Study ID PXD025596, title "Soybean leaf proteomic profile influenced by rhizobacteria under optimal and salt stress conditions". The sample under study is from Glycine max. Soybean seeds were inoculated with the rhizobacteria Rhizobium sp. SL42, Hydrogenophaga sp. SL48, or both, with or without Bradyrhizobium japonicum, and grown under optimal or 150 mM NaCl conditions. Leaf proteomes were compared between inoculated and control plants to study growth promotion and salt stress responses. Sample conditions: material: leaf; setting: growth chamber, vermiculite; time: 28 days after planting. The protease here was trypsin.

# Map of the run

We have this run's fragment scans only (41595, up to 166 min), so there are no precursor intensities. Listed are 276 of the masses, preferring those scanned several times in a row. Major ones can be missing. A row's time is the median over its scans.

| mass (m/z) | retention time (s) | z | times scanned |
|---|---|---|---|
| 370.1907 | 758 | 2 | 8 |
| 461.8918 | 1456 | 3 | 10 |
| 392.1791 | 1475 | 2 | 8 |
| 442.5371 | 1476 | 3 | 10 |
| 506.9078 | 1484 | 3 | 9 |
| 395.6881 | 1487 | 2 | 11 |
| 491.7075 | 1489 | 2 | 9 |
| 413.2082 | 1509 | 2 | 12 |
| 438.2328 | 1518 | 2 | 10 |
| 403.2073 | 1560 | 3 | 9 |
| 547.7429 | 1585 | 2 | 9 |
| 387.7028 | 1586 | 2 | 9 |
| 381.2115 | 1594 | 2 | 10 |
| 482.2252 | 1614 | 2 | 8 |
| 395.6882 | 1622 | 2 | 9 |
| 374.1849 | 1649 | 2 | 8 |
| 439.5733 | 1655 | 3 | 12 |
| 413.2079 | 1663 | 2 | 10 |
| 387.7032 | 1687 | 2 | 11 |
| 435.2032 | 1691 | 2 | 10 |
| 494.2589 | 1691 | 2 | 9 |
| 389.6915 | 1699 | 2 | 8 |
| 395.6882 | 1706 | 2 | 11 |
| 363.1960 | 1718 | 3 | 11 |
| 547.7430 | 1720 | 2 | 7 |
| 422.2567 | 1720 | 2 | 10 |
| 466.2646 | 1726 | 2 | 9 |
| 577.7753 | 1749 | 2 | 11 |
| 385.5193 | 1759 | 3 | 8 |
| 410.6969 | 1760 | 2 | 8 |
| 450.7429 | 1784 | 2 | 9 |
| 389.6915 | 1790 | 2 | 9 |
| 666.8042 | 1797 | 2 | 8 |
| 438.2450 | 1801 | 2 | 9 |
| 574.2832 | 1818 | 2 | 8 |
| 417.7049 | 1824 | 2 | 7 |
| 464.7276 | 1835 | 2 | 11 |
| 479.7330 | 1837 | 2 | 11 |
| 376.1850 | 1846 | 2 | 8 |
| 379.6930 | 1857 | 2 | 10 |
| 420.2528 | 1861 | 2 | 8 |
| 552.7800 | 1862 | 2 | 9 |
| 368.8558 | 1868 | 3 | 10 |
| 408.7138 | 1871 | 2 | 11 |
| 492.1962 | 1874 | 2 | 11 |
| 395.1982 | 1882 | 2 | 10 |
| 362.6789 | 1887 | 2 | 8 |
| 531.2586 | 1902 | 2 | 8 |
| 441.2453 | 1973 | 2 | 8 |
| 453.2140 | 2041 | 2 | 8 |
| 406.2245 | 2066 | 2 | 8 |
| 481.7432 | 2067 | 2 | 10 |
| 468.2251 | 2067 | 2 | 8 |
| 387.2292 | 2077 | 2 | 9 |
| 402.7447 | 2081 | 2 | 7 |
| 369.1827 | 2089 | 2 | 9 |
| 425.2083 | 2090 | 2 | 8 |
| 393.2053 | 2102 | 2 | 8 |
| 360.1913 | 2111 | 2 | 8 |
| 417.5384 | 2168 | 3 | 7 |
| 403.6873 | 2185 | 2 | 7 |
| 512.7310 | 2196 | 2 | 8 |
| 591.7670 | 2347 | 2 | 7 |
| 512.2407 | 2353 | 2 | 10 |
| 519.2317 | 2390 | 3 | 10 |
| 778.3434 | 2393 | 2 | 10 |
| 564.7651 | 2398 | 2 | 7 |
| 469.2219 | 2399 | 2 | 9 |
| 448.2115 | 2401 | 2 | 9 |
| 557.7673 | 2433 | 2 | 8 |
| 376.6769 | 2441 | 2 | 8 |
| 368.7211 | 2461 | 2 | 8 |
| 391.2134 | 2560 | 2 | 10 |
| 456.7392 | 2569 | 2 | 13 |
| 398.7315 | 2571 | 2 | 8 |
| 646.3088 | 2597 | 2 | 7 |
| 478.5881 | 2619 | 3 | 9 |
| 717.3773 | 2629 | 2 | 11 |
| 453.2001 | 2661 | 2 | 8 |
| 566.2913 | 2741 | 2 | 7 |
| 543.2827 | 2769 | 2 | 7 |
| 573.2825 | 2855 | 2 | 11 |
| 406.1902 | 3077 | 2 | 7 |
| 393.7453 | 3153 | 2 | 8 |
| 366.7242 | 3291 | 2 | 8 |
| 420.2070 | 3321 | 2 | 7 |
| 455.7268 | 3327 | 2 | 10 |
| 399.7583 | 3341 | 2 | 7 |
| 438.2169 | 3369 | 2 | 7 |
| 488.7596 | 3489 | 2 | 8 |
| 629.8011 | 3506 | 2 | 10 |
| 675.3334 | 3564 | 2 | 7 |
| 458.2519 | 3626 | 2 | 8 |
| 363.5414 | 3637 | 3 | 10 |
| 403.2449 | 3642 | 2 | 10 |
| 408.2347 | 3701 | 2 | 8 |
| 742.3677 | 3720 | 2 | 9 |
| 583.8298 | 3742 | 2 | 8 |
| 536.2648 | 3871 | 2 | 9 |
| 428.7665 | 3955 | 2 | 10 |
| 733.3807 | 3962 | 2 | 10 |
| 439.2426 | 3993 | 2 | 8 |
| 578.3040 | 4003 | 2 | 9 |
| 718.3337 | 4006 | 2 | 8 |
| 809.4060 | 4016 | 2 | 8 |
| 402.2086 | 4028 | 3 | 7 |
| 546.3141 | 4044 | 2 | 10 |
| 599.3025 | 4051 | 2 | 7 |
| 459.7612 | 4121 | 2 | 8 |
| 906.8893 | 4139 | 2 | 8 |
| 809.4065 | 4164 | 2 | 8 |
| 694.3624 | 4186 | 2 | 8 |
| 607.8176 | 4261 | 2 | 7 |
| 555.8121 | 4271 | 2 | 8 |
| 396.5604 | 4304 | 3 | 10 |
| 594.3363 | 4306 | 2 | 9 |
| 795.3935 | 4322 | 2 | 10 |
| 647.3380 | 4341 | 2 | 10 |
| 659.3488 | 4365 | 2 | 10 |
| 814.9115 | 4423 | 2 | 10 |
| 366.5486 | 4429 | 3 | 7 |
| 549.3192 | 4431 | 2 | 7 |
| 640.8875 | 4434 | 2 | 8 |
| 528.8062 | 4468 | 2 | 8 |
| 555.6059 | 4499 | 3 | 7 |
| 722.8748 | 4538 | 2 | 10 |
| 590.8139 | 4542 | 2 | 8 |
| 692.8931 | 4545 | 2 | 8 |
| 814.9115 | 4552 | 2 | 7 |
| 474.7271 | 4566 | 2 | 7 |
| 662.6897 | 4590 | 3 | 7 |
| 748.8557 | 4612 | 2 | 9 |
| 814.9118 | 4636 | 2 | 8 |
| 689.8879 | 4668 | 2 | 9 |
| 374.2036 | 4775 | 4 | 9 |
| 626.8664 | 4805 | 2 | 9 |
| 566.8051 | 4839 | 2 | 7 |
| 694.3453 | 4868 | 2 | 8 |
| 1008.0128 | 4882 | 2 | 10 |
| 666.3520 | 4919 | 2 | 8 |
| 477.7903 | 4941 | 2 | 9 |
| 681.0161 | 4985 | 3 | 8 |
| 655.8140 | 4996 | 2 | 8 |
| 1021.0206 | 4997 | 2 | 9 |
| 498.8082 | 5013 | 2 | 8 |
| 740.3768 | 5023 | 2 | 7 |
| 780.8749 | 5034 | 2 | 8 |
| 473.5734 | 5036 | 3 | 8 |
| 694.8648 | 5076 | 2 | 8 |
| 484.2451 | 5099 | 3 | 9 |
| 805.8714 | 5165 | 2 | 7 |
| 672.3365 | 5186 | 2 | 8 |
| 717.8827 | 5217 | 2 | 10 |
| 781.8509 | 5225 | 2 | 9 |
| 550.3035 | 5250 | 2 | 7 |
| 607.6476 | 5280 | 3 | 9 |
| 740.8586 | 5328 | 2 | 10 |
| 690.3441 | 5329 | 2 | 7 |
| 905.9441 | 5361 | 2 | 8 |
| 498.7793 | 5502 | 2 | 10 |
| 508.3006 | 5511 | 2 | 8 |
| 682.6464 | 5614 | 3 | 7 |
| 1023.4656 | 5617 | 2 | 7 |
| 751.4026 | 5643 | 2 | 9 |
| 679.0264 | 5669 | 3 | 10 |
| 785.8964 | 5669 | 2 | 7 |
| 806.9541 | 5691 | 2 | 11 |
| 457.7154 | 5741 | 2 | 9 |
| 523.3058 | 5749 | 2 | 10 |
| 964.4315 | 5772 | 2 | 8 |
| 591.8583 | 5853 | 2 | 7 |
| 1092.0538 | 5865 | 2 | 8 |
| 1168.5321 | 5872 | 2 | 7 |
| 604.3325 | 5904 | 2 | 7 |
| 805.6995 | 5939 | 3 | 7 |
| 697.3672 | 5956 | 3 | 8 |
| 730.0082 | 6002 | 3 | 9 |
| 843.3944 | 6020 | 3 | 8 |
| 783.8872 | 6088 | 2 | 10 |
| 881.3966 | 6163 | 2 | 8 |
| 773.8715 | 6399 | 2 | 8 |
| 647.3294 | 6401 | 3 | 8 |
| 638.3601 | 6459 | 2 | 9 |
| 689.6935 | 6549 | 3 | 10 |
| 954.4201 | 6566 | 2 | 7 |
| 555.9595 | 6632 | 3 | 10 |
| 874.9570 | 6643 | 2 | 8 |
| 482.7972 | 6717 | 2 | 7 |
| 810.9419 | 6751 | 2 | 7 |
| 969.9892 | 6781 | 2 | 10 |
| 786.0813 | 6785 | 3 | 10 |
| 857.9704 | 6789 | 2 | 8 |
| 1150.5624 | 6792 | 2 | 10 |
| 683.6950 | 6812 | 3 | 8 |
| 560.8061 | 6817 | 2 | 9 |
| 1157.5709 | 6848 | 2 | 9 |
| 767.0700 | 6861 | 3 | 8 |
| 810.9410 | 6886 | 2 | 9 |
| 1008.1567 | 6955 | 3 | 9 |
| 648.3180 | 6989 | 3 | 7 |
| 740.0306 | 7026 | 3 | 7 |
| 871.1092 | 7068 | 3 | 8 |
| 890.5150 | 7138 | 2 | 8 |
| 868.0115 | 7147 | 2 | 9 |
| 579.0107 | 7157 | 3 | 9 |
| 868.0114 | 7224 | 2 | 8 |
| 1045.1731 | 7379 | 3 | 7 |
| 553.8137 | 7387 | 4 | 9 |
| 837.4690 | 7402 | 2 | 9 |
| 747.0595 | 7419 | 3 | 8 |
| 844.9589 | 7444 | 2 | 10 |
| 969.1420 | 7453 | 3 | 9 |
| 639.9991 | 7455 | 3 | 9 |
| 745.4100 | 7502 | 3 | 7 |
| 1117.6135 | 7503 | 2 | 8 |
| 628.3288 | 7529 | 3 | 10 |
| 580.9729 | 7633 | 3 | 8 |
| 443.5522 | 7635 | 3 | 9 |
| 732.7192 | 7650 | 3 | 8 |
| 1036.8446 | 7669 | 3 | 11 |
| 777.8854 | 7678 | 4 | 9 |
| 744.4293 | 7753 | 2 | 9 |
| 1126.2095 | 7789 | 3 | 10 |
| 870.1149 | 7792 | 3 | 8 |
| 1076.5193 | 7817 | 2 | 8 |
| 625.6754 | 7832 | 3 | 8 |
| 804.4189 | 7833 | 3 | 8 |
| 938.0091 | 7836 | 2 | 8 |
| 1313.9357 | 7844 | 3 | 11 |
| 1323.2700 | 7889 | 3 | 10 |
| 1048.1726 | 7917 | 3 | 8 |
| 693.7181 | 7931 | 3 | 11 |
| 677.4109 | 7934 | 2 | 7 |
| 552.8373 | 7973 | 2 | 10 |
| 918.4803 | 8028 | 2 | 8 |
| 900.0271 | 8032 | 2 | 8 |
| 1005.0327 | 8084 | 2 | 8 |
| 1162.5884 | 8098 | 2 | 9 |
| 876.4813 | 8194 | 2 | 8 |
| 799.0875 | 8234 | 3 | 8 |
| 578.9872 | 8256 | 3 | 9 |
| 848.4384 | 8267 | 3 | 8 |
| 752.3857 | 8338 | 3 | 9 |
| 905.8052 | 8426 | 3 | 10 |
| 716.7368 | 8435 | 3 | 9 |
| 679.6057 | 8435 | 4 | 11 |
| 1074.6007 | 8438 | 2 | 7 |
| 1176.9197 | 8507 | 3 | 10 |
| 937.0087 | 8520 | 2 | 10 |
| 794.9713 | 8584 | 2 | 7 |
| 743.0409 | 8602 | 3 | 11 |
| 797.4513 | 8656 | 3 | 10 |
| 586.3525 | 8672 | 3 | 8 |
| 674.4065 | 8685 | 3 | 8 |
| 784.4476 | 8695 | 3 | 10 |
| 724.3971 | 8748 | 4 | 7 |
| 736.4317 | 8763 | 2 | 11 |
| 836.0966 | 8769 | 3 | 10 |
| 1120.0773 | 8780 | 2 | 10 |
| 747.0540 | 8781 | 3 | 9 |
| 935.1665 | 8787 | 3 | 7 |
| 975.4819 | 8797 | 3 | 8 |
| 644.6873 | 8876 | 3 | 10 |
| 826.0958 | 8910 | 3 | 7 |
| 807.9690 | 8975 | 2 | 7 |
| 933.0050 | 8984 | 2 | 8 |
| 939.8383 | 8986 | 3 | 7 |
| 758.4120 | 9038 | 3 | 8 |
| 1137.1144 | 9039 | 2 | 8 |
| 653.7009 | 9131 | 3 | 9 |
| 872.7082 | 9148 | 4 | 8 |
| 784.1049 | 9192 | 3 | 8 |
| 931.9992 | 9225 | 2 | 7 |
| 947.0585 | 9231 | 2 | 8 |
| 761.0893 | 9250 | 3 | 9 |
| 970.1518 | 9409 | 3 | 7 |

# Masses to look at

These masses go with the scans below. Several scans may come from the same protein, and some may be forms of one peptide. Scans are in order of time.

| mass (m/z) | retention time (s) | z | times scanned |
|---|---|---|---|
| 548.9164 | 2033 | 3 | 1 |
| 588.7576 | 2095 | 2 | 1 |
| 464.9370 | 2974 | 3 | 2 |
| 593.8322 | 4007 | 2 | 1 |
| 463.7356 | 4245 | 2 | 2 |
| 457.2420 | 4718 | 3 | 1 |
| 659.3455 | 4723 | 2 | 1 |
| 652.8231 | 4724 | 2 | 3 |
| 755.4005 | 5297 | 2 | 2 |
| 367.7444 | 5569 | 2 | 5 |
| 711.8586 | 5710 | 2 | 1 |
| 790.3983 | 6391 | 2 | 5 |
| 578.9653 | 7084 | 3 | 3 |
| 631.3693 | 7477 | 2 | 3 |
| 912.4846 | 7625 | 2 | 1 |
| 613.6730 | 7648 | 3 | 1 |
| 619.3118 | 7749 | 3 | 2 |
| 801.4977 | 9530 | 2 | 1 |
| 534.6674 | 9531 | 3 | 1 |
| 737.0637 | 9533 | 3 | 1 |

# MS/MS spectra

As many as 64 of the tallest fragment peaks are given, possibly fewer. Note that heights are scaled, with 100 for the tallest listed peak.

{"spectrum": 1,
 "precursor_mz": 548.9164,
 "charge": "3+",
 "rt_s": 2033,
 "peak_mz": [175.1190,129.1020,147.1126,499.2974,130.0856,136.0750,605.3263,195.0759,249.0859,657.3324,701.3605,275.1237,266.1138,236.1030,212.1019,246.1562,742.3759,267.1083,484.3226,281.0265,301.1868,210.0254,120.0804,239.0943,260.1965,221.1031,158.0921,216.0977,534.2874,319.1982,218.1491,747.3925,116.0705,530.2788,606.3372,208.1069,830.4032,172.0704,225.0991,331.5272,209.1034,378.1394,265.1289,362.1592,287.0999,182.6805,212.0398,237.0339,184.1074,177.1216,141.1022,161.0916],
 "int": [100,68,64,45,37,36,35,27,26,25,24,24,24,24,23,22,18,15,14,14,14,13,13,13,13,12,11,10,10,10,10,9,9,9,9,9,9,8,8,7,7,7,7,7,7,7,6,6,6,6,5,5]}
Peaks accounted for:
* 147.1126 = y1 +K
* 218.1491 = y2 +A
* 319.1982 = y3 +T
* 534.2874 = y5 +SQ
* 605.3263 = y6 +A
* 742.3759 = y7 +H
* 212.1019 = b2 +NP
* 129.1020 = y1-H2O
* 130.0856 = y1-NH3
* 301.1868 = y3-H2O
* 195.0759 = b2-NH3
* 265.1289 = b3-H2O
* 266.1138 = b3-NH3
* 184.1074 = a2
* 287.0999 = internal-GND
* 136.0750 = imm(Y)
Candidate peptides:
  NPAGNDGNYHASQTAK: 90%
Source protein: non-specific serine/threonine protein kinase (LOC100817460, I1JBB6)

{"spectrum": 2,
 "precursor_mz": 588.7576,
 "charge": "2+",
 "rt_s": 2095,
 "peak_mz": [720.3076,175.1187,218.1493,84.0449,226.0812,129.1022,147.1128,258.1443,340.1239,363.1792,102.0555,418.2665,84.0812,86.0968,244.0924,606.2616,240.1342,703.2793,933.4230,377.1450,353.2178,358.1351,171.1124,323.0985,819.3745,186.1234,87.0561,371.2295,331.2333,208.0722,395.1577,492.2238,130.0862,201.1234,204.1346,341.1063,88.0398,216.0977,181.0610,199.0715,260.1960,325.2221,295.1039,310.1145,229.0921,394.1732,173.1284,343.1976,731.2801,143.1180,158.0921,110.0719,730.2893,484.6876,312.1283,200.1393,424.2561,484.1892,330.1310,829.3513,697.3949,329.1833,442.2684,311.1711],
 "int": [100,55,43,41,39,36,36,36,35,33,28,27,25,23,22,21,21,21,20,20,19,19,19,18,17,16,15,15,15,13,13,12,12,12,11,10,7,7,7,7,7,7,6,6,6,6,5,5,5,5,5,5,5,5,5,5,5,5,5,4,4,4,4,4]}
Peaks accounted for:
* 175.1187 = y1 +R
* 363.1792 = y3 +GM
* 492.2238 = y4 +E
* 606.2616 = y5 +N
* 720.3076 = y6 +N
* 819.3745 = y7 +V
* 933.4230 = y8 +N
* 244.0924 = b2 +EN
* 358.1351 = b3 +N
* 158.0921 = y1-NH3
* 703.2793 = y6-NH3
* 226.0812 = b2-H2O
* 340.1239 = b3-H2O
* 341.1063 = b3-NH3
* 102.0555 = a1
* 216.0977 = a2
* 229.0921 = internal-NN
* 84.0449 = imm(E-H2O)
* 87.0561 = imm(N)
Candidate peptides:
  ENNVNNEGMR: 99%
Source protein: fructokinase (LOC100797023, C6TGN8)

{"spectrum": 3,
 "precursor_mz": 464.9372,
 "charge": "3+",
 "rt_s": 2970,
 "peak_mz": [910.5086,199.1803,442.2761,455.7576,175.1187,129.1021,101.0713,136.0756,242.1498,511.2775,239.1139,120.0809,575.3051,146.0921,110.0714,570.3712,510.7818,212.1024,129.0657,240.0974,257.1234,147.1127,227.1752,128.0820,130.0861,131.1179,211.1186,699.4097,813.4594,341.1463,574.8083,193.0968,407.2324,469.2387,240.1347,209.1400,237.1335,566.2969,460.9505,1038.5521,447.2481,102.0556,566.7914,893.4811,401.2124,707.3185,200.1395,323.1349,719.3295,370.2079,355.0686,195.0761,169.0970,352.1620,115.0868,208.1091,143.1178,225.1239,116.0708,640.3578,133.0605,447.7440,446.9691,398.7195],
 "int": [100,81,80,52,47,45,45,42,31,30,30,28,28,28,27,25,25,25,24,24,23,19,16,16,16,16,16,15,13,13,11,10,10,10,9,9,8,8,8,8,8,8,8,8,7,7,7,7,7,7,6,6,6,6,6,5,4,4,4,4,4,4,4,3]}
Peaks accounted for:
* 175.1187 = y1 +R
* 442.2761 = y4 +PAV
* 570.3712 = y5 +K
* 699.4097 = y6 +E
* 813.4594 = y7 +N
* 407.2324 = y7 2+
* 910.5086 = y8 +P
* 455.7576 = y8 2+
* 640.3578 = y11 2+ +LQQ
* 227.1752 = b2 +IL
* 398.7195 = y7-NH3 2+
* 893.4811 = y8-NH3
* 447.2481 = y8-NH3 2+
* 510.7818 = y9-H2O 2+
* 511.2775 = y9-NH3 2+
* 574.8083 = y10-H2O 2+
* 575.3051 = y10-NH3 2+
* 199.1803 = a2
* 169.0970 = internal-PA
* 212.1024 = internal-PN
* 242.1498 = internal-LQ
* 257.1234 = internal-QQ
* 323.1349 = internal-PNE-H2O
* 341.1463 = internal-PNE
* 370.2079 = internal-LQQ
* 469.2387 = internal-PNEK
* 101.0713 = imm(Q)
* 102.0556 = imm(E)
Candidate peptides:
  ILQQPNEKPAVR: 75%
  IIQQPNEKPAVR: 20%
The I/L forms fit the peaks equally well.
Source protein: Eukaryotic translation initiation factor 3 subunit M (LOC100788645, A0A0R0EK65)

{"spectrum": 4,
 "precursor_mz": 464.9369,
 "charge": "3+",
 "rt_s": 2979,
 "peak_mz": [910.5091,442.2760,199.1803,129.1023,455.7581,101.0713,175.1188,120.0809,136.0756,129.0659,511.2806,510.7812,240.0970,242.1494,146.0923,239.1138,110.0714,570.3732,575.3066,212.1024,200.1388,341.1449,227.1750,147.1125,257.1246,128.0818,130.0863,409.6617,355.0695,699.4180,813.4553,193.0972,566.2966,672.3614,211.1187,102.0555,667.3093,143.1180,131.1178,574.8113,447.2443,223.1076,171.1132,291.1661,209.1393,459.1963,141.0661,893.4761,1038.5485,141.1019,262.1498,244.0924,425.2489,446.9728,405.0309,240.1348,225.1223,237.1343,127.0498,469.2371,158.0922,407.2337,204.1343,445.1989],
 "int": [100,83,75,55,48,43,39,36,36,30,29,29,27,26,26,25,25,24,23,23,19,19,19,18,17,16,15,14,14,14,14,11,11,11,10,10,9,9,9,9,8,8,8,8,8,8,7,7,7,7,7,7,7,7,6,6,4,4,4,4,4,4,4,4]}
Peaks accounted for:
* 175.1188 = y1 +R
* 442.2760 = y4 +PAV
* 570.3732 = y5 +K
* 699.4180 = y6 +E
* 813.4553 = y7 +N
* 407.2337 = y7 2+
* 910.5091 = y8 +P
* 455.7581 = y8 2+
* 227.1750 = b2 +IL
* 158.0922 = y1-NH3
* 425.2489 = y4-NH3
* 893.4761 = y8-NH3
* 447.2443 = y8-NH3 2+
* 510.7812 = y9-H2O 2+
* 574.8113 = y10-H2O 2+
* 575.3066 = y10-NH3 2+
* 199.1803 = a2
* 143.1180 = internal-AV-CO
* 171.1132 = internal-AV
* 212.1024 = internal-PN
* 242.1494 = internal-LQ
* 244.0924 = internal-NE
* 257.1246 = internal-QQ
* 341.1449 = internal-PNE
* 469.2371 = internal-PNEK
* 566.2966 = internal-PNEKP
* 101.0713 = imm(Q)
* 102.0555 = imm(E)
* 511.2806 = y9-H2O 2+ isotope
Candidate peptides:
  ILQQPNEKPAVR: 75%
  IIQQPNEKPAVR: 20%
The I/L forms fit the peaks equally well.
Source protein: Eukaryotic translation initiation factor 3 subunit M (LOC100788645, A0A0R0EK65)

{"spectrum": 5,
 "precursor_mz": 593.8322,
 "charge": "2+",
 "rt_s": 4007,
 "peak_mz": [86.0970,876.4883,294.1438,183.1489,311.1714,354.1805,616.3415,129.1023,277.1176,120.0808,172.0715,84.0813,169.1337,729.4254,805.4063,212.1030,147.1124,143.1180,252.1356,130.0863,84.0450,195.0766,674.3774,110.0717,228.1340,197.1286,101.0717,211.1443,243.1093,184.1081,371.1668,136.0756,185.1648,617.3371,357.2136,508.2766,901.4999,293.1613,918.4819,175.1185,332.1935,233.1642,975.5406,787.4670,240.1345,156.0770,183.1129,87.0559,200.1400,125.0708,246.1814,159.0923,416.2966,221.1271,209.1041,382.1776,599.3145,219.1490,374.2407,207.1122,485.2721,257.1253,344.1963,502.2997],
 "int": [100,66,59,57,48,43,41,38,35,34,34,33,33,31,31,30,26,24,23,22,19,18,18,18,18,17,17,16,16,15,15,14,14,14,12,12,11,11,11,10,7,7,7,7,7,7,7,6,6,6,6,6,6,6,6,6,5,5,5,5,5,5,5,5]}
Peaks accounted for:
* 147.1124 = y1 +K
* 246.1814 = y2 +V
* 374.2407 = y3 +Q
* 502.2997 = y4 +Q
* 616.3415 = y5 +N
* 729.4254 = y6 +I
* 876.4883 = y7 +F
* 212.1030 = b2 +NP
* 311.1714 = b3 +V
* 129.1023 = y1-H2O
* 130.0863 = y1-NH3
* 357.2136 = y3-NH3
* 485.2721 = y4-NH3
* 599.3145 = y5-NH3
* 195.0766 = b2-NH3
* 293.1613 = b3-H2O
* 294.1438 = b3-NH3
* 87.0559 = a1
* 184.1081 = a2
* 169.1337 = internal-PV-CO
* 197.1286 = internal-PV
* 200.1400 = internal-IN-CO
* 228.1340 = internal-IN
* 243.1093 = internal-NQ
* 257.1253 = internal-QQ
* 344.1963 = internal-PVF
* 371.1668 = internal-NQQ
* 84.0450 = imm(Q-NH3)
* 84.0813 = imm(K-NH3)
* 86.0970 = imm(L/I)
* 101.0717 = imm(Q)
* 120.0808 = imm(F)
Candidate peptides:
  NPVFINQQVK: 99%
Source protein: glycerophosphodiester phosphodiesterase (LOC100800181, I1MT72)

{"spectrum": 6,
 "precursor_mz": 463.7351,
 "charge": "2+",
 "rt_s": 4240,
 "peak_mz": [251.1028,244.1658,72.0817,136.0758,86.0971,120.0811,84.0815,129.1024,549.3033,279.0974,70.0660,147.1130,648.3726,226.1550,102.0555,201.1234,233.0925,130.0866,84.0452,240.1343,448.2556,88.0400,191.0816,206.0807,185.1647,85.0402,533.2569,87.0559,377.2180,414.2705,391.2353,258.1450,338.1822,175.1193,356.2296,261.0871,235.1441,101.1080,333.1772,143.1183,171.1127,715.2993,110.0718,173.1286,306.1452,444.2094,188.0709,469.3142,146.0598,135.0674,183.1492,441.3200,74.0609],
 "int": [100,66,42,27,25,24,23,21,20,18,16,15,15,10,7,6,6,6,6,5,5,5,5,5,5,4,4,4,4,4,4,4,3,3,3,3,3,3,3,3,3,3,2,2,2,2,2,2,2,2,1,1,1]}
Peaks accounted for:
* 147.1130 = y1 +K
* 244.1658 = y2 +P
* 391.2353 = y3 +F
* 448.2556 = y4 +G
* 549.3033 = y5 +T
* 648.3726 = y6 +V
* 279.0974 = b2 +DY
* 129.1024 = y1-H2O
* 130.0866 = y1-NH3
* 226.1550 = y2-H2O
* 261.0871 = b2-H2O
* 88.0400 = a1
* 251.1028 = a2
* 173.1286 = internal-VT-CO
* 201.1234 = internal-VT
* 240.1343 = internal-VTG-H2O
* 258.1450 = internal-VTG
* 306.1452 = internal-TGF
* 70.0660 = imm(P)
* 72.0817 = imm(V)
* 74.0609 = imm(T)
* 84.0815 = imm(K-NH3)
* 101.1080 = imm(K)
* 120.0811 = imm(F)
* 136.0758 = imm(Y)
Candidate peptides:
  DYVTGFPK: 99%
Source protein: Enoyl reductase (ER) domain-containing protein (LOC100809668, C6TIQ5)

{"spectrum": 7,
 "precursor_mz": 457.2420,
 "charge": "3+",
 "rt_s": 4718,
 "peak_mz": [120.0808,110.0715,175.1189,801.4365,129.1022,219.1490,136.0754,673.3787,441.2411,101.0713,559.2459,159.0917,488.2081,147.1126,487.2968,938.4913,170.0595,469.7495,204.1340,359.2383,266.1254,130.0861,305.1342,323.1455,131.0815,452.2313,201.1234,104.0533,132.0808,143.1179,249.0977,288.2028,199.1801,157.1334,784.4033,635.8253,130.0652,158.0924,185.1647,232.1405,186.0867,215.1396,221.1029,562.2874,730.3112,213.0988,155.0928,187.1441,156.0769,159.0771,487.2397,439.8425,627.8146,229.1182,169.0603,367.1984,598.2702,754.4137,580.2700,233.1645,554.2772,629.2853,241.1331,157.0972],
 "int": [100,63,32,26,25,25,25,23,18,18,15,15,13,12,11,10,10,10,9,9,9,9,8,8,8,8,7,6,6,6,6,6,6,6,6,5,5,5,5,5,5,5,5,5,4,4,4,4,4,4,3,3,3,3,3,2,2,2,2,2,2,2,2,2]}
Peaks accounted for:
* 175.1189 = y1 +R
* 288.2028 = y2 +L
* 359.2383 = y3 +A
* 487.2968 = y4 +Q
* 673.3787 = y5 +W
* 801.4365 = y6 +Q
* 938.4913 = y7 +H
* 469.7495 = y7 2+
* 562.2874 = y9 2+ +GQ
* 635.8253 = y10 2+ +F
* 158.0924 = y1-NH3
* 784.4033 = y6-NH3
* 219.1490 = a2
* 186.0867 = internal-GQ
* 266.1254 = internal-QH
* 323.1455 = internal-GQH
* 101.0713 = imm(Q)
* 110.0715 = imm(H)
* 120.0808 = imm(F)
* 159.0917 = imm(W)
Candidate peptides:
  VFGQHQWQALR: 99%
Source protein: Eukaryotic translation initiation factor 3 subunit M (LOC100788645, A0A0R0EK65)

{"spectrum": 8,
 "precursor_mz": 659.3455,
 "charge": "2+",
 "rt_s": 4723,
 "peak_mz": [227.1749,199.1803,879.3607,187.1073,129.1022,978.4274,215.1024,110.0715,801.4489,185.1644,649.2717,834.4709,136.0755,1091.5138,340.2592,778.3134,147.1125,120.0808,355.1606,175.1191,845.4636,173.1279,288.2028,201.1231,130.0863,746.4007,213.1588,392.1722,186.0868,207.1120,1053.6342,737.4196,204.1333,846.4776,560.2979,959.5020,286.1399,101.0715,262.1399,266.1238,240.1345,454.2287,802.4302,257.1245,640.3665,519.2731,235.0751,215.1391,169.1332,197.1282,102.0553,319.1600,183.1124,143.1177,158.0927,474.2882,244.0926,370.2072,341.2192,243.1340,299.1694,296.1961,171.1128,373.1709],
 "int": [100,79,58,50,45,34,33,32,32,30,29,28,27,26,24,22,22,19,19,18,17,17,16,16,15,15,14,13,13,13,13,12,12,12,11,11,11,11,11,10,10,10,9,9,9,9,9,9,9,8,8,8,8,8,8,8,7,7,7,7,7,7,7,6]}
Peaks accounted for:
* 175.1191 = y1 +R
* 392.1722 = y3 +GC(cam)
* 649.2717 = y6 +GAE
* 778.3134 = y7 +E
* 879.3607 = y8 +T
* 978.4274 = y9 +V
* 1091.5138 = y10 +L
* 227.1749 = b2 +LL
* 340.2592 = b3 +L
* 158.0927 = y1-NH3
* 199.1803 = a2
* 102.0553 = imm(E)
Candidate peptides:
  LLLVTEGAEGC(cam)R: 99%
Source protein: fructokinase (LOC100797023, C6TGN8)

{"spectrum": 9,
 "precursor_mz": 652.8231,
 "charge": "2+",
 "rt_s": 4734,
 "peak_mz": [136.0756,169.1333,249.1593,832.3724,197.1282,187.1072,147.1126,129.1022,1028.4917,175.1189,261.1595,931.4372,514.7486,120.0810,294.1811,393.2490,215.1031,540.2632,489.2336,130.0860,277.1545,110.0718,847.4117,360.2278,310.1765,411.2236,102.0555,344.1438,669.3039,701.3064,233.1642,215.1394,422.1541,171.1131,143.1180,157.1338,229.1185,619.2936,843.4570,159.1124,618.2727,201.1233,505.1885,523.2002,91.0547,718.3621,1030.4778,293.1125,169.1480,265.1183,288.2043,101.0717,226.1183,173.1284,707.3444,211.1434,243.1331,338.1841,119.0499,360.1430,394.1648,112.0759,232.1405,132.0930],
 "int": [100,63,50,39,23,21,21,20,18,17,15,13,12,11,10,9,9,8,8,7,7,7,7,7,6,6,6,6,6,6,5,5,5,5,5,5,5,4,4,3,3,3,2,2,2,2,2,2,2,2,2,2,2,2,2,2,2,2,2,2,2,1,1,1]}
Peaks accounted for:
* 147.1126 = y1 +K
* 310.1765 = y2 +Y
* 411.2236 = y3 +T
* 540.2632 = y4 +E
* 669.3039 = y5 +E
* 832.3724 = y6 +Y
* 931.4372 = y7 +V
* 1028.4917 = y8 +P
* 514.7486 = y8 2+
* 277.1545 = b2 +YL
* 129.1022 = y1-H2O
* 130.0860 = y1-NH3
* 249.1593 = a2
* 169.1333 = internal-PV-CO
* 197.1282 = internal-PV
* 211.1434 = internal-LP
* 265.1183 = internal-TY
* 293.1125 = internal-YE
* 422.1541 = internal-YEE
* 489.2336 = internal-PVYE
* 523.2002 = internal-YEET
* 618.2727 = internal-PVYEE
* 102.0555 = imm(E)
* 136.0756 = imm(Y)
Candidate peptides:
  YLPVYEETYK: 99%
Source protein: VHS domain-containing protein (LOC100793134, C6TGU6)

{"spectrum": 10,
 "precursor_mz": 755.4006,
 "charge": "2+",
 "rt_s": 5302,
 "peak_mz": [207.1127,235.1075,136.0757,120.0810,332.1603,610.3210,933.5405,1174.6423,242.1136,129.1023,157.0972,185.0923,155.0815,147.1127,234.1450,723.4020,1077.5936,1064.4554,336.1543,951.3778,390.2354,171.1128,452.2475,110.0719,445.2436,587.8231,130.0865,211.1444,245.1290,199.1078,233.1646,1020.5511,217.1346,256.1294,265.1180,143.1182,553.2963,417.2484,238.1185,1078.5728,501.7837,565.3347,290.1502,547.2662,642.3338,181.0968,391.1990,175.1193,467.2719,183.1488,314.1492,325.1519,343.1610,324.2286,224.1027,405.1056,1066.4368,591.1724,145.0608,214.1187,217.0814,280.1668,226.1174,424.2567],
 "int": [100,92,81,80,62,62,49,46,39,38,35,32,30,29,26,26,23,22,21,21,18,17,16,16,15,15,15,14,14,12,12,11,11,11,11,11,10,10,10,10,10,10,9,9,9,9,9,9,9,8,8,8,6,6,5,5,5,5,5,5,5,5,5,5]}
Peaks accounted for:
* 147.1127 = y1 +K
* 234.1450 = y2 +S
* 390.2354 = y4 +GV
* 553.2963 = y5 +Y
* 610.3210 = y6 +G
* 723.4020 = y7 +I
* 933.5405 = y9 +PL
* 467.2719 = y9 2+
* 1077.5936 = y11 +GS
* 1174.6423 = y12 +P
* 587.8231 = y12 2+
* 235.1075 = b2 +AY
* 336.1543 = b3 +T
* 129.1023 = y1-H2O
* 130.0865 = y1-NH3
* 501.7837 = y10-H2O 2+
* 207.1127 = a2
* 143.1182 = internal-IG-CO
* 145.0608 = internal-GS
* 155.0815 = internal-PG
* 157.0972 = internal-GV
* 171.1128 = internal-IG
* 181.0968 = internal-TP-H2O
* 183.1488 = internal-PL-CO
* 185.0923 = internal-SP
* 199.1078 = internal-TP
* 211.1444 = internal-PL
* 224.1027 = internal-PGS-H2O
* 238.1185 = internal-TPG-H2O
* 242.1136 = internal-PGS
* 256.1294 = internal-TPG
* 265.1180 = internal-YT
* 324.2286 = internal-PLI
* 343.1610 = internal-TPGS
* 391.1990 = internal-IGYG
* 452.2475 = internal-PGSPL
* 565.3347 = internal-PGSPLI
* 136.0757 = imm(Y)
Candidate peptides:
  AYTPGSPLIGYGVSK: 99%
Source protein: Enoyl reductase (ER) domain-containing protein (LOC100809668, C6TIQ5)

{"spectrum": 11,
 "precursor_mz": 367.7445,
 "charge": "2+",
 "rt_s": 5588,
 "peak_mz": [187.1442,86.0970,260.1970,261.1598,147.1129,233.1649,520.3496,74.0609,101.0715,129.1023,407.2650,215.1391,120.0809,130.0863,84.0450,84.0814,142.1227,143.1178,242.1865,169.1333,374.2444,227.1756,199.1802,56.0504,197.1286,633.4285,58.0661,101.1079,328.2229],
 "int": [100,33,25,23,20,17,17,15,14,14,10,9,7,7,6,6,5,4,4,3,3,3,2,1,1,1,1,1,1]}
Peaks accounted for: nothing assigned
Candidate peptides: unassigned

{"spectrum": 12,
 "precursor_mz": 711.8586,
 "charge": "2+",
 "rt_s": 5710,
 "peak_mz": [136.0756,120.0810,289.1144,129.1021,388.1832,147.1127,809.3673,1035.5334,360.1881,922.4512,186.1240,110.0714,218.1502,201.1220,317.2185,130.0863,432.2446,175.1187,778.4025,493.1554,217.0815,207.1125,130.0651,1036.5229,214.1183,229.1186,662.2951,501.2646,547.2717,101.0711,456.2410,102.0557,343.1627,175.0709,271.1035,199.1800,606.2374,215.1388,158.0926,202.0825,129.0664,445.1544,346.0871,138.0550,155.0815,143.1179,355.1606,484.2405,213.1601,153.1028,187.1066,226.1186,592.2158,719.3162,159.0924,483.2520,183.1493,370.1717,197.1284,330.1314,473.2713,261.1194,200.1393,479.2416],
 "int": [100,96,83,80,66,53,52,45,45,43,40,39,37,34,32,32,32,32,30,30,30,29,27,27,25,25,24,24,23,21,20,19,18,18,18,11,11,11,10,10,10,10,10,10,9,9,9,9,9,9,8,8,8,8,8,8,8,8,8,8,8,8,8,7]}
Peaks accounted for:
* 147.1127 = y1 +K
* 218.1502 = y2 +A
* 317.2185 = y3 +V
* 432.2446 = y4 +D
* 547.2717 = y5 +D
* 662.2951 = y6 +D
* 809.3673 = y7 +F
* 922.4512 = y8 +I
* 1035.5334 = y9 +L
* 175.0709 = b2 +SS
* 289.1144 = b3 +N
* 388.1832 = b4 +V
* 501.2646 = b5 +L
* 129.1021 = y1-H2O
* 130.0863 = y1-NH3
* 200.1393 = y2-H2O
* 201.1220 = y2-NH3
* 271.1035 = b3-H2O
* 370.1717 = b4-H2O
* 483.2520 = b5-H2O
* 484.2405 = b5-NH3
* 261.1194 = a3
* 360.1881 = a4
* 473.2713 = a5
* 186.1240 = internal-NV-CO
* 202.0825 = internal-SN
* 213.1601 = internal-VL
* 214.1183 = internal-NV
* 330.1314 = internal-DDV
* 346.0871 = internal-DDD
* 445.1544 = internal-DDDV
* 493.1554 = internal-FDDD
* 120.0810 = imm(F)
Candidate peptides:
  SSNVLIFDDDVAK: 99%
Source protein: non-specific serine/threonine protein kinase (LOC100817460, I1JBB6)

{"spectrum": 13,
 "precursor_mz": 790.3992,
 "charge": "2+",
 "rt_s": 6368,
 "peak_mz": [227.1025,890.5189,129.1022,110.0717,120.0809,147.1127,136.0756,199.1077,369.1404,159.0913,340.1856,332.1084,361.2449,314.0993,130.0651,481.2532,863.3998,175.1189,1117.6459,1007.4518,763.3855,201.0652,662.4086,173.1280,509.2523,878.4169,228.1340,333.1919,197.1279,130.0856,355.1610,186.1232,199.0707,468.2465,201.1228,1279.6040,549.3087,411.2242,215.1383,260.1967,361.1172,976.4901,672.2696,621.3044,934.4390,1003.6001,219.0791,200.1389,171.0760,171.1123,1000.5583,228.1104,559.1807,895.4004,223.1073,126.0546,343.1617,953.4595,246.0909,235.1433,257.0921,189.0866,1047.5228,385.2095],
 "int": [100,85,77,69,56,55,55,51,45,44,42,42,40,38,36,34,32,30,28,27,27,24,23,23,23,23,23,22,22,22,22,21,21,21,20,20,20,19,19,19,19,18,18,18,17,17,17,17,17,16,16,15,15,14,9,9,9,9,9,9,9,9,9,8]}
Peaks accounted for:
* 147.1127 = y1 +K
* 260.1967 = y2 +L
* 361.2449 = y3 +T
* 662.4086 = y6 +STI
* 890.5189 = y8 +VE
* 1003.6001 = y9 +I
* 1117.6459 = y10 +N
* 332.1084 = b3 +ESD
* 129.1022 = y1-H2O
* 130.0856 = y1-NH3
* 199.0707 = b2-H2O
* 314.0993 = b3-H2O
* 559.1807 = b5-H2O
* 672.2696 = b6-H2O
* 189.0866 = a2
* 361.1172 = internal-DMN
Candidate peptides:
  ESDMNIVESTITLK: 99%
Source protein: Enoyl reductase (ER) domain-containing protein (LOC100809668, C6TIQ5)

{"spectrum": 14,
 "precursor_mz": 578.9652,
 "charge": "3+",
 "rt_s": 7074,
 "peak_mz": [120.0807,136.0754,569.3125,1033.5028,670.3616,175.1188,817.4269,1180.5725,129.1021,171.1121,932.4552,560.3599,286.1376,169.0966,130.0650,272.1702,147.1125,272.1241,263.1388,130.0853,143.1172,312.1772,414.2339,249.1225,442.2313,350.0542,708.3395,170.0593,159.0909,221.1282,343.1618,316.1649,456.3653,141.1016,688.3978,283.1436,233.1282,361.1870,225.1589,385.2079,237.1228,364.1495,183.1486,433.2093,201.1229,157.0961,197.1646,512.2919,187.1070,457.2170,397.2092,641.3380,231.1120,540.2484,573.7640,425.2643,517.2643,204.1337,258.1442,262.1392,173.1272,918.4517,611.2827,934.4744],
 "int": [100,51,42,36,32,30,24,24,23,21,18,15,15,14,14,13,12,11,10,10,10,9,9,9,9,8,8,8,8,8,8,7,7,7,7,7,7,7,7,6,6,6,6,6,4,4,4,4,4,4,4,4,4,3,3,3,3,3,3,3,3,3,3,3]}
Peaks accounted for:
* 175.1188 = y1 +R
* 312.1772 = y2 +H
* 425.2643 = y3 +L
* 512.2919 = y4 +S
* 569.3125 = y5 +G
* 670.3616 = y6 +T
* 817.4269 = y7 +F
* 932.4552 = y8 +D
* 1033.5028 = y9 +T
* 1180.5725 = y10 +F
* 171.1121 = b2 +IG
* 385.2079 = b4 +VD
* 442.2313 = b5 +G
* 918.4517 = b9
* 143.1172 = a2
* 414.2339 = a5
* 129.1021 = internal-GV-CO
* 157.0961 = internal-GV
* 173.1272 = internal-SL-CO
* 201.1229 = internal-SL
* 221.1282 = internal-FT-CO
* 231.1120 = internal-FT-H2O
* 249.1225 = internal-FT
* 258.1442 = internal-GSL
* 272.1241 = internal-GVD
* 286.1376 = internal-DGL
* 364.1495 = internal-FTD
* 433.2093 = internal-DGLF
* 120.0807 = imm(F)
Candidate peptides:
  IGVDGLFTDFTGSLHR: 99%
Source protein: glycerophosphodiester phosphodiesterase (LOC100800181, I1MT72)

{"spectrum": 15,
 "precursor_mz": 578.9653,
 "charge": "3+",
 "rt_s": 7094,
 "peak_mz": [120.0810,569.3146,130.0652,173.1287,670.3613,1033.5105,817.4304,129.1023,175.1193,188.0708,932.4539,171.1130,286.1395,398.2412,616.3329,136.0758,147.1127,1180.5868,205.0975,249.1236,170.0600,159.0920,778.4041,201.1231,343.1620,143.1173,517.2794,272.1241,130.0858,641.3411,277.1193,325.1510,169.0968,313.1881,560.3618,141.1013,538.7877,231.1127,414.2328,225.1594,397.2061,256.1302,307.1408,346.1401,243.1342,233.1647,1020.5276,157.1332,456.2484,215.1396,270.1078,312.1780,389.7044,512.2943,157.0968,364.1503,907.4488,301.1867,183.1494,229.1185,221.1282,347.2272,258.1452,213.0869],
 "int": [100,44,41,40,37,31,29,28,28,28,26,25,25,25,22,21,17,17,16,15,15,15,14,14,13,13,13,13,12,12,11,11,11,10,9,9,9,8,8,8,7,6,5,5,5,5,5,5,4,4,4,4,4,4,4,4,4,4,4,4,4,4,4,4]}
Same precursor as scan 14 and at about the same time. Shared peaks include scan 14's y2, y4, y5, y6, y7, y8, y9 and y10.
Peaks accounted for:
* 175.1193 = y1 +R
* 312.1780 = y2 +H
* 512.2943 = y4 +SL
* 569.3146 = y5 +G
* 670.3613 = y6 +T
* 817.4304 = y7 +F
* 932.4539 = y8 +D
* 1033.5105 = y9 +T
* 1180.5868 = y10 +F
* 171.1130 = b2 +IG
* 143.1173 = a2
* 258.1452 = internal-GSL
* 272.1241 = internal-GVD
* 286.1395 = internal-DGL
* 346.1401 = internal-FTD-H2O
* 364.1503 = internal-FTD
* 120.0810 = imm(F)
Candidate peptides:
  IGVDGLFTDFTGSLHR: 99%
Source protein: glycerophosphodiester phosphodiesterase (LOC100800181, I1MT72)

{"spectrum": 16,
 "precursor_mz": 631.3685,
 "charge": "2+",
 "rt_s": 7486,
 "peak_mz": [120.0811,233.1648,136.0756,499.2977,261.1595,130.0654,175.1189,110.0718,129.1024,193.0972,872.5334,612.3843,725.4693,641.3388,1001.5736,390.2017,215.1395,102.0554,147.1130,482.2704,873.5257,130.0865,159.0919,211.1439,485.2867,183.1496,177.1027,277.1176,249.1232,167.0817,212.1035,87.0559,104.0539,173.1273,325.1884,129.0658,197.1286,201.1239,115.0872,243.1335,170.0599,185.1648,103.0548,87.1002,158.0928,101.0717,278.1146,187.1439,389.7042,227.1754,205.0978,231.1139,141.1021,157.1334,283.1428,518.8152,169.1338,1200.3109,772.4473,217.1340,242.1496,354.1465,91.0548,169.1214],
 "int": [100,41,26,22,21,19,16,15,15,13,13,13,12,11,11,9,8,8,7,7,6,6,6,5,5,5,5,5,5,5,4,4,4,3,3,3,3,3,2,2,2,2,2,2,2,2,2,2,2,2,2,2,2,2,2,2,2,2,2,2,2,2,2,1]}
Peaks accounted for:
* 175.1189 = y1 +R
* 499.2977 = y4 +PNI
* 612.3843 = y5 +L
* 725.4693 = y6 +L
* 872.5334 = y7 +F
* 1001.5736 = y8 +E
* 261.1595 = b2 +FL
* 390.2017 = b3 +E
* 158.0928 = y1-NH3
* 482.2704 = y4-NH3
* 233.1648 = a2
* 183.1496 = internal-LP-CO
* 211.1439 = internal-LP
* 212.1035 = internal-PN
* 215.1395 = internal-LE-CO
* 227.1754 = internal-LL
* 243.1335 = internal-LE
* 249.1232 = internal-EF-CO
* 277.1176 = internal-EF
* 325.1884 = internal-LPN
* 87.0559 = imm(N)
* 102.0554 = imm(E)
* 120.0811 = imm(F)
Candidate peptides:
  FLEFLLPNIR: 99%
Source protein: Enoyl reductase (ER) domain-containing protein (LOC100809668, C6TIQ5)

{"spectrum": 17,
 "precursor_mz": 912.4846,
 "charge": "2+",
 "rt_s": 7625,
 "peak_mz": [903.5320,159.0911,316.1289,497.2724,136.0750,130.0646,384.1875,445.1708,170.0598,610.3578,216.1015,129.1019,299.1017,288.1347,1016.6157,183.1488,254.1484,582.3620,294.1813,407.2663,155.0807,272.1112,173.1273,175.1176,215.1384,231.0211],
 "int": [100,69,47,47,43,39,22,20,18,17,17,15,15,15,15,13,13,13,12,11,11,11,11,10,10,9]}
Peaks accounted for:
* 294.1813 = y2 +FK
* 407.2663 = y3 +L
* 903.5320 = y8
* 1016.6157 = y9 +L
* 316.1289 = b2 +WE
* 445.1708 = b3 +E
* 129.1019 = y1-H2O
* 288.1347 = a2
* 384.1875 = internal-PSAQ
* 497.2724 = internal-PSAQI
* 610.3578 = internal-PSAQIL
* 136.0750 = imm(Y)
* 159.0911 = imm(W)
Candidate peptides:
  WEEYSLLPSAQILFK: 90%
Source protein: Enoyl reductase (ER) domain-containing protein (LOC100809668, C6TIQ5)

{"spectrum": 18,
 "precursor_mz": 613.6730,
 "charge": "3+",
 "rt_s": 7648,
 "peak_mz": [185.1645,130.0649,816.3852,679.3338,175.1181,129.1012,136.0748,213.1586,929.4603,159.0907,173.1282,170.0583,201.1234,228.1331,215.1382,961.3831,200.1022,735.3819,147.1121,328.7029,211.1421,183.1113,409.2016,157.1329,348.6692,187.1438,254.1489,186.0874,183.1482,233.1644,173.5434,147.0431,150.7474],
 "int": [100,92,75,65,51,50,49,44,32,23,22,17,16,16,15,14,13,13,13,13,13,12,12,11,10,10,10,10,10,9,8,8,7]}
Peaks accounted for:
* 175.1181 = y1 +R
* 679.3338 = y5
* 816.3852 = y6 +H
* 929.4603 = y7 +L
* 213.1586 = b2 +VI
* 185.1645 = a2
* 173.1282 = internal-SL-CO
* 183.1113 = internal-SL-H2O
* 186.0874 = internal-AN
* 200.1022 = internal-QA
* 201.1234 = internal-SL
* 228.1331 = internal-NL
* 159.0907 = imm(W)
Candidate peptides:
  VIQASLANLLHGFNWR: 90%
Source protein: Flavonoid 3'-monooxygenase (LOC100791502, A0A0R0IYY7)

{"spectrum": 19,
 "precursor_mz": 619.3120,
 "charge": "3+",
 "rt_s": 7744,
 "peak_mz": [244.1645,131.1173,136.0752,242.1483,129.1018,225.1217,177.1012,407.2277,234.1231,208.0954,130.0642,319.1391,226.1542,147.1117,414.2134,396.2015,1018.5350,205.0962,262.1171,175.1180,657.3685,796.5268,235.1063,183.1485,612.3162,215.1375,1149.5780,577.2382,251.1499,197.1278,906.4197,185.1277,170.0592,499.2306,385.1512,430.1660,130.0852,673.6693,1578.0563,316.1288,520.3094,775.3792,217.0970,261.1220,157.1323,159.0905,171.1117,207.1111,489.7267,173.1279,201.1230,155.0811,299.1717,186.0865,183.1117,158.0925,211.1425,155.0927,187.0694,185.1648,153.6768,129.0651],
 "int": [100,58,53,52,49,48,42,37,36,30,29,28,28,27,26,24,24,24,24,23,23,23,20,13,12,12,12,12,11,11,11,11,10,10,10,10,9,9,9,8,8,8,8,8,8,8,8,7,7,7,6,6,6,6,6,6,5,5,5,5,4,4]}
Peaks accounted for:
* 147.1117 = y1 +K
* 244.1645 = y2 +P
* 407.2277 = y3 +Y
* 520.3094 = y4 +L
* 657.3685 = y5 +H
* 1018.5350 = y8 +DFV
* 1149.5780 = y9 +M
* 242.1483 = b2 +LQ
* 299.1717 = b3 +G
* 129.1018 = y1-H2O
* 130.0852 = y1-NH3
* 226.1542 = y2-H2O
* 225.1217 = b2-NH3
* 319.1391 = internal-GFN
* 414.2134 = internal-HLY
* 499.2306 = internal-DFVH
* 136.0752 = imm(Y)
Candidate peptides:
  LQGFNFMDFVHLYPK: 99%
Source protein: Enoyl reductase (ER) domain-containing protein (LOC100809668, C6TIQ5)

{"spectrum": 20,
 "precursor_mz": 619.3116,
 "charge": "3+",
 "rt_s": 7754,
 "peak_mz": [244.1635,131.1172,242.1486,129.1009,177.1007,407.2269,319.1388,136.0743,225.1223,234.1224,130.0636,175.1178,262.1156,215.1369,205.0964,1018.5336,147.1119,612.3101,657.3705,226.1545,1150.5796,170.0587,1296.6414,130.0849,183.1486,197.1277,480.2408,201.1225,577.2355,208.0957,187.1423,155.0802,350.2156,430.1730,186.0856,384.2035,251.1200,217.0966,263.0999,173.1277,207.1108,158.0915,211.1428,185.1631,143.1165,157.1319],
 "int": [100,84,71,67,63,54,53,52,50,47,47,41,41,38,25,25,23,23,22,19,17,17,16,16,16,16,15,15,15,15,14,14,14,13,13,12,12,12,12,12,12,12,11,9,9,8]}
Same precursor as scan 19 and at about the same time. The peaks in common include that scan's b2, y1, y2, y3, y5 and y8.
Peaks accounted for:
* 147.1119 = y1 +K
* 244.1635 = y2 +P
* 407.2269 = y3 +Y
* 657.3705 = y5 +HL
* 1018.5336 = y8 +DFV
* 1296.6414 = y10 +FM
* 242.1486 = b2 +LQ
* 129.1009 = y1-H2O
* 130.0849 = y1-NH3
* 226.1545 = y2-H2O
* 225.1223 = b2-NH3
* 319.1388 = internal-GFN
* 350.2156 = internal-VHL
* 384.2035 = internal-FVH
* 136.0743 = imm(Y)
Candidate peptides:
  LQGFNFMDFVHLYPK: 99%
Source protein: Enoyl reductase (ER) domain-containing protein (LOC100809668, C6TIQ5)

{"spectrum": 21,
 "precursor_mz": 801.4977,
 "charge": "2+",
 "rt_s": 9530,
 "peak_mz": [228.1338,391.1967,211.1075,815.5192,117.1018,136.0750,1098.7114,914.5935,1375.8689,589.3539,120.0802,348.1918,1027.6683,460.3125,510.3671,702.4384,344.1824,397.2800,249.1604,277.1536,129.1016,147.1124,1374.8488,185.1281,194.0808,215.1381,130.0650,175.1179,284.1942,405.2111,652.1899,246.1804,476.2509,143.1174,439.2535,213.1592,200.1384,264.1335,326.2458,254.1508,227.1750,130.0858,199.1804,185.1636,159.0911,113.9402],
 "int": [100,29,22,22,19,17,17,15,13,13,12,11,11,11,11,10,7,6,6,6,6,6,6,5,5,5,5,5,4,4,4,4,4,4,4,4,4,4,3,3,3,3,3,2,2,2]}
Peaks accounted for:
* 147.1124 = y1 +K
* 246.1804 = y2 +V
* 460.3125 = y4 +TL
* 589.3539 = y5 +E
* 702.4384 = y6 +L
* 815.5192 = y7 +L
* 914.5935 = y8 +V
* 1027.6683 = y9 +L
* 1098.7114 = y10 +A
* 1374.8488 = y12 +YL
* 228.1338 = b2 +VQ
* 391.1967 = b3 +Y
* 129.1016 = y1-H2O
* 130.0858 = y1-NH3
* 211.1075 = b2-NH3
* 200.1384 = a2
* 185.1281 = internal-LA
* 185.1636 = internal-LV-CO
* 199.1804 = internal-LL-CO
* 213.1592 = internal-LV
* 215.1381 = internal-TL
* 227.1750 = internal-LL
* 249.1604 = internal-YL-CO
* 277.1536 = internal-YL
* 284.1942 = internal-ALV
* 326.2458 = internal-LVL
* 344.1824 = internal-LET
* 348.1918 = internal-YLA
* 397.2800 = internal-LALV
* 405.2111 = internal-QYL
* 476.2509 = internal-QYLA
* 136.0750 = imm(Y)
Candidate peptides:
  VQYLALVLLETLVK: 99%
Source protein: VHS domain-containing protein (LOC100793134, C6TGU6)

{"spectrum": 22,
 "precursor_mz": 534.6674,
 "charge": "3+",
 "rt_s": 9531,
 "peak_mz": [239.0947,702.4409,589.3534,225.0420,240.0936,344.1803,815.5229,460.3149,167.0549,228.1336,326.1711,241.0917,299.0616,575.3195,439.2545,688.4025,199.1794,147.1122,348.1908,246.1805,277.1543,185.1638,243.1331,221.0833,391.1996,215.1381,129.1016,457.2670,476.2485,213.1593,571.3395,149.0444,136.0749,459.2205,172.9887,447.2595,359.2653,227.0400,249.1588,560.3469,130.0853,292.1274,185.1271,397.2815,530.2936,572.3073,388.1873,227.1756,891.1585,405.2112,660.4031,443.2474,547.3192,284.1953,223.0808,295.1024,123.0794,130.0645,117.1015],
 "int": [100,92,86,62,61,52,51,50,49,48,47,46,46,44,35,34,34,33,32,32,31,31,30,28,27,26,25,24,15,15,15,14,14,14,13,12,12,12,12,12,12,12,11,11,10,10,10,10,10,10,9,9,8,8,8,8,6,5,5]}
Same neutral mass as scan 21, at another charge and at about the same time. Shared peaks include scan 21's b2, b3, y1, y2, y4, y5, y6 and y7.
Peaks accounted for:
* 147.1122 = y1 +K
* 246.1805 = y2 +V
* 359.2653 = y3 +L
* 460.3149 = y4 +T
* 589.3534 = y5 +E
* 702.4409 = y6 +L
* 815.5229 = y7 +L
* 228.1336 = b2 +VQ
* 391.1996 = b3 +Y
* 575.3195 = b5 +LA
* 688.4025 = b6 +L
* 129.1016 = y1-H2O
* 130.0853 = y1-NH3
* 571.3395 = y5-H2O
* 660.4031 = a6
* 284.1953 = internal-ALV
* 326.1711 = internal-LET-H2O
* 344.1803 = internal-LET
* 348.1908 = internal-YLA
* 397.2815 = internal-LALV
* 405.2112 = internal-QYL
* 443.2474 = internal-ETLV
* 457.2670 = internal-LLET
* 476.2485 = internal-QYLA
* 136.0749 = imm(Y)
Candidate peptides:
  VQYLALVLLETLVK: 99%
Source protein: VHS domain-containing protein (LOC100793134, C6TGU6)

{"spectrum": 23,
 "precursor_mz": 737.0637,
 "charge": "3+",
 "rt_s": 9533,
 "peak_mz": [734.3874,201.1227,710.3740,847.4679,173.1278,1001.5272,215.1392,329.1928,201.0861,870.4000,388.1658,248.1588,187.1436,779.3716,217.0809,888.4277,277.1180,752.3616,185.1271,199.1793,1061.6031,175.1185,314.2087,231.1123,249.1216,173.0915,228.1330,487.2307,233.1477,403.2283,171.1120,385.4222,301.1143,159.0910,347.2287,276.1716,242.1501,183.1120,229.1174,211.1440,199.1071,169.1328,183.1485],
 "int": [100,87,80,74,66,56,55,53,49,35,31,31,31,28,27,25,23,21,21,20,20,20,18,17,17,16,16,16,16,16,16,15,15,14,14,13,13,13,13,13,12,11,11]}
Peaks accounted for:
* 248.1588 = y2 +TK
* 347.2287 = y3 +V
* 734.3874 = y6 +C(cam)NL
* 847.4679 = y7 +I
* 1061.6031 = y9 +TI
* 888.4277 = b8
* 1001.5272 = b9 +I
* 314.2087 = internal-LVT
* 388.1658 = internal-IC(cam)N
* 487.2307 = internal-C(cam)NLV
Candidate peptides:
  VSEKDIESIFTIIC(cam)NLVTK: 90%
Source protein: Eukaryotic translation initiation factor 3 subunit M (LOC100788645, A0A0R0EK65)

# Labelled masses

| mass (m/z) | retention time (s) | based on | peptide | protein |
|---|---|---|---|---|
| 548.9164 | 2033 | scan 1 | NPAGNDGNYHASQTAK | non-specific serine/threonine protein kinase (I1JBB6) |
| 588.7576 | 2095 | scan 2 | ENNVNNEGMR | fructokinase (C6TGN8) |
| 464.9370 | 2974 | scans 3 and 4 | ILQQPNEKPAVR (I or L uncertain) | Eukaryotic translation initiation factor 3 subunit M (A0A0R0EK65) |
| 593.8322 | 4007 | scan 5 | NPVFINQQVK | glycerophosphodiester phosphodiesterase (I1MT72) |
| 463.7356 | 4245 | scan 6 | DYVTGFPK | Enoyl reductase (ER) domain-containing protein (C6TIQ5) |
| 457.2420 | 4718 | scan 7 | VFGQHQWQALR | Eukaryotic translation initiation factor 3 subunit M (A0A0R0EK65) |
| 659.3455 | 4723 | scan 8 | LLLVTEGAEGC(cam)R | fructokinase (C6TGN8) |
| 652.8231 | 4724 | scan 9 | YLPVYEETYK | VHS domain-containing protein (C6TGU6) |
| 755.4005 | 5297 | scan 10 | AYTPGSPLIGYGVSK | Enoyl reductase (ER) domain-containing protein (C6TIQ5) |
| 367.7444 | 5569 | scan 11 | unlabelled | - |
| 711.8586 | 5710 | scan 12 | SSNVLIFDDDVAK | non-specific serine/threonine protein kinase (I1JBB6) |
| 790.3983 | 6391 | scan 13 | ESDMNIVESTITLK | Enoyl reductase (ER) domain-containing protein (C6TIQ5) |
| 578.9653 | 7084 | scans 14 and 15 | IGVDGLFTDFTGSLHR | glycerophosphodiester phosphodiesterase (I1MT72) |
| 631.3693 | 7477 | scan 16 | FLEFLLPNIR | Enoyl reductase (ER) domain-containing protein (C6TIQ5) |
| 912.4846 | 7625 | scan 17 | WEEYSLLPSAQILFK | Enoyl reductase (ER) domain-containing protein (C6TIQ5) |
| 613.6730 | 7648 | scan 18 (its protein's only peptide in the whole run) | VIQASLANLLHGFNWR | Flavonoid 3'-monooxygenase (A0A0R0IYY7) (rests on one peptide) |
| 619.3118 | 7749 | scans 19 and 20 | LQGFNFMDFVHLYPK | Enoyl reductase (ER) domain-containing protein (C6TIQ5) |
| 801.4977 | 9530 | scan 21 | VQYLALVLLETLVK | VHS domain-containing protein (C6TGU6) |
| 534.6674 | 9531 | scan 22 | VQYLALVLLETLVK | VHS domain-containing protein (C6TGU6) |
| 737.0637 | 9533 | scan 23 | VSEKDIESIFTIIC(cam)NLVTK | Eukaryotic translation initiation factor 3 subunit M (A0A0R0EK65) |

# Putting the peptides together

- Scans 1 and 12: 2 peptides of non-specific serine/threonine protein kinase (LOC100817460, I1JBB6). These scans cover residues 26-41 and 202-214 of its 361 residues.
- Scans 2 and 8: 2 peptides of fructokinase (LOC100797023, C6TGN8). These scans cover residues 133-142 and 285-296 of its 383 residues.
- Scans 3, 4, 7 and 23: 3 peptides of Eukaryotic translation initiation factor 3 subunit M (LOC100788645, A0A0R0EK65). These scans cover residues 71-89, 107-118 and 364-374 of its 410 residues.
- Scans 5, 14 and 15: 2 peptides of glycerophosphodiester phosphodiesterase (LOC100800181, I1MT72). These scans cover residues 181-190 and 345-360 of its 388 residues.
- Scans 6, 10, 13, 16, 17, 19 and 20: 6 peptides of Enoyl reductase (ER) domain-containing protein (LOC100809668, C6TIQ5). These scans cover residues 13-34, 70-84, 105-119 and 279-303 of its 343 residues.
- Scans 9, 21 and 22: 2 peptides of VHS domain-containing protein (LOC100793134, C6TGU6). These scans cover residues 101-114 and 165-174 of its 405 residues.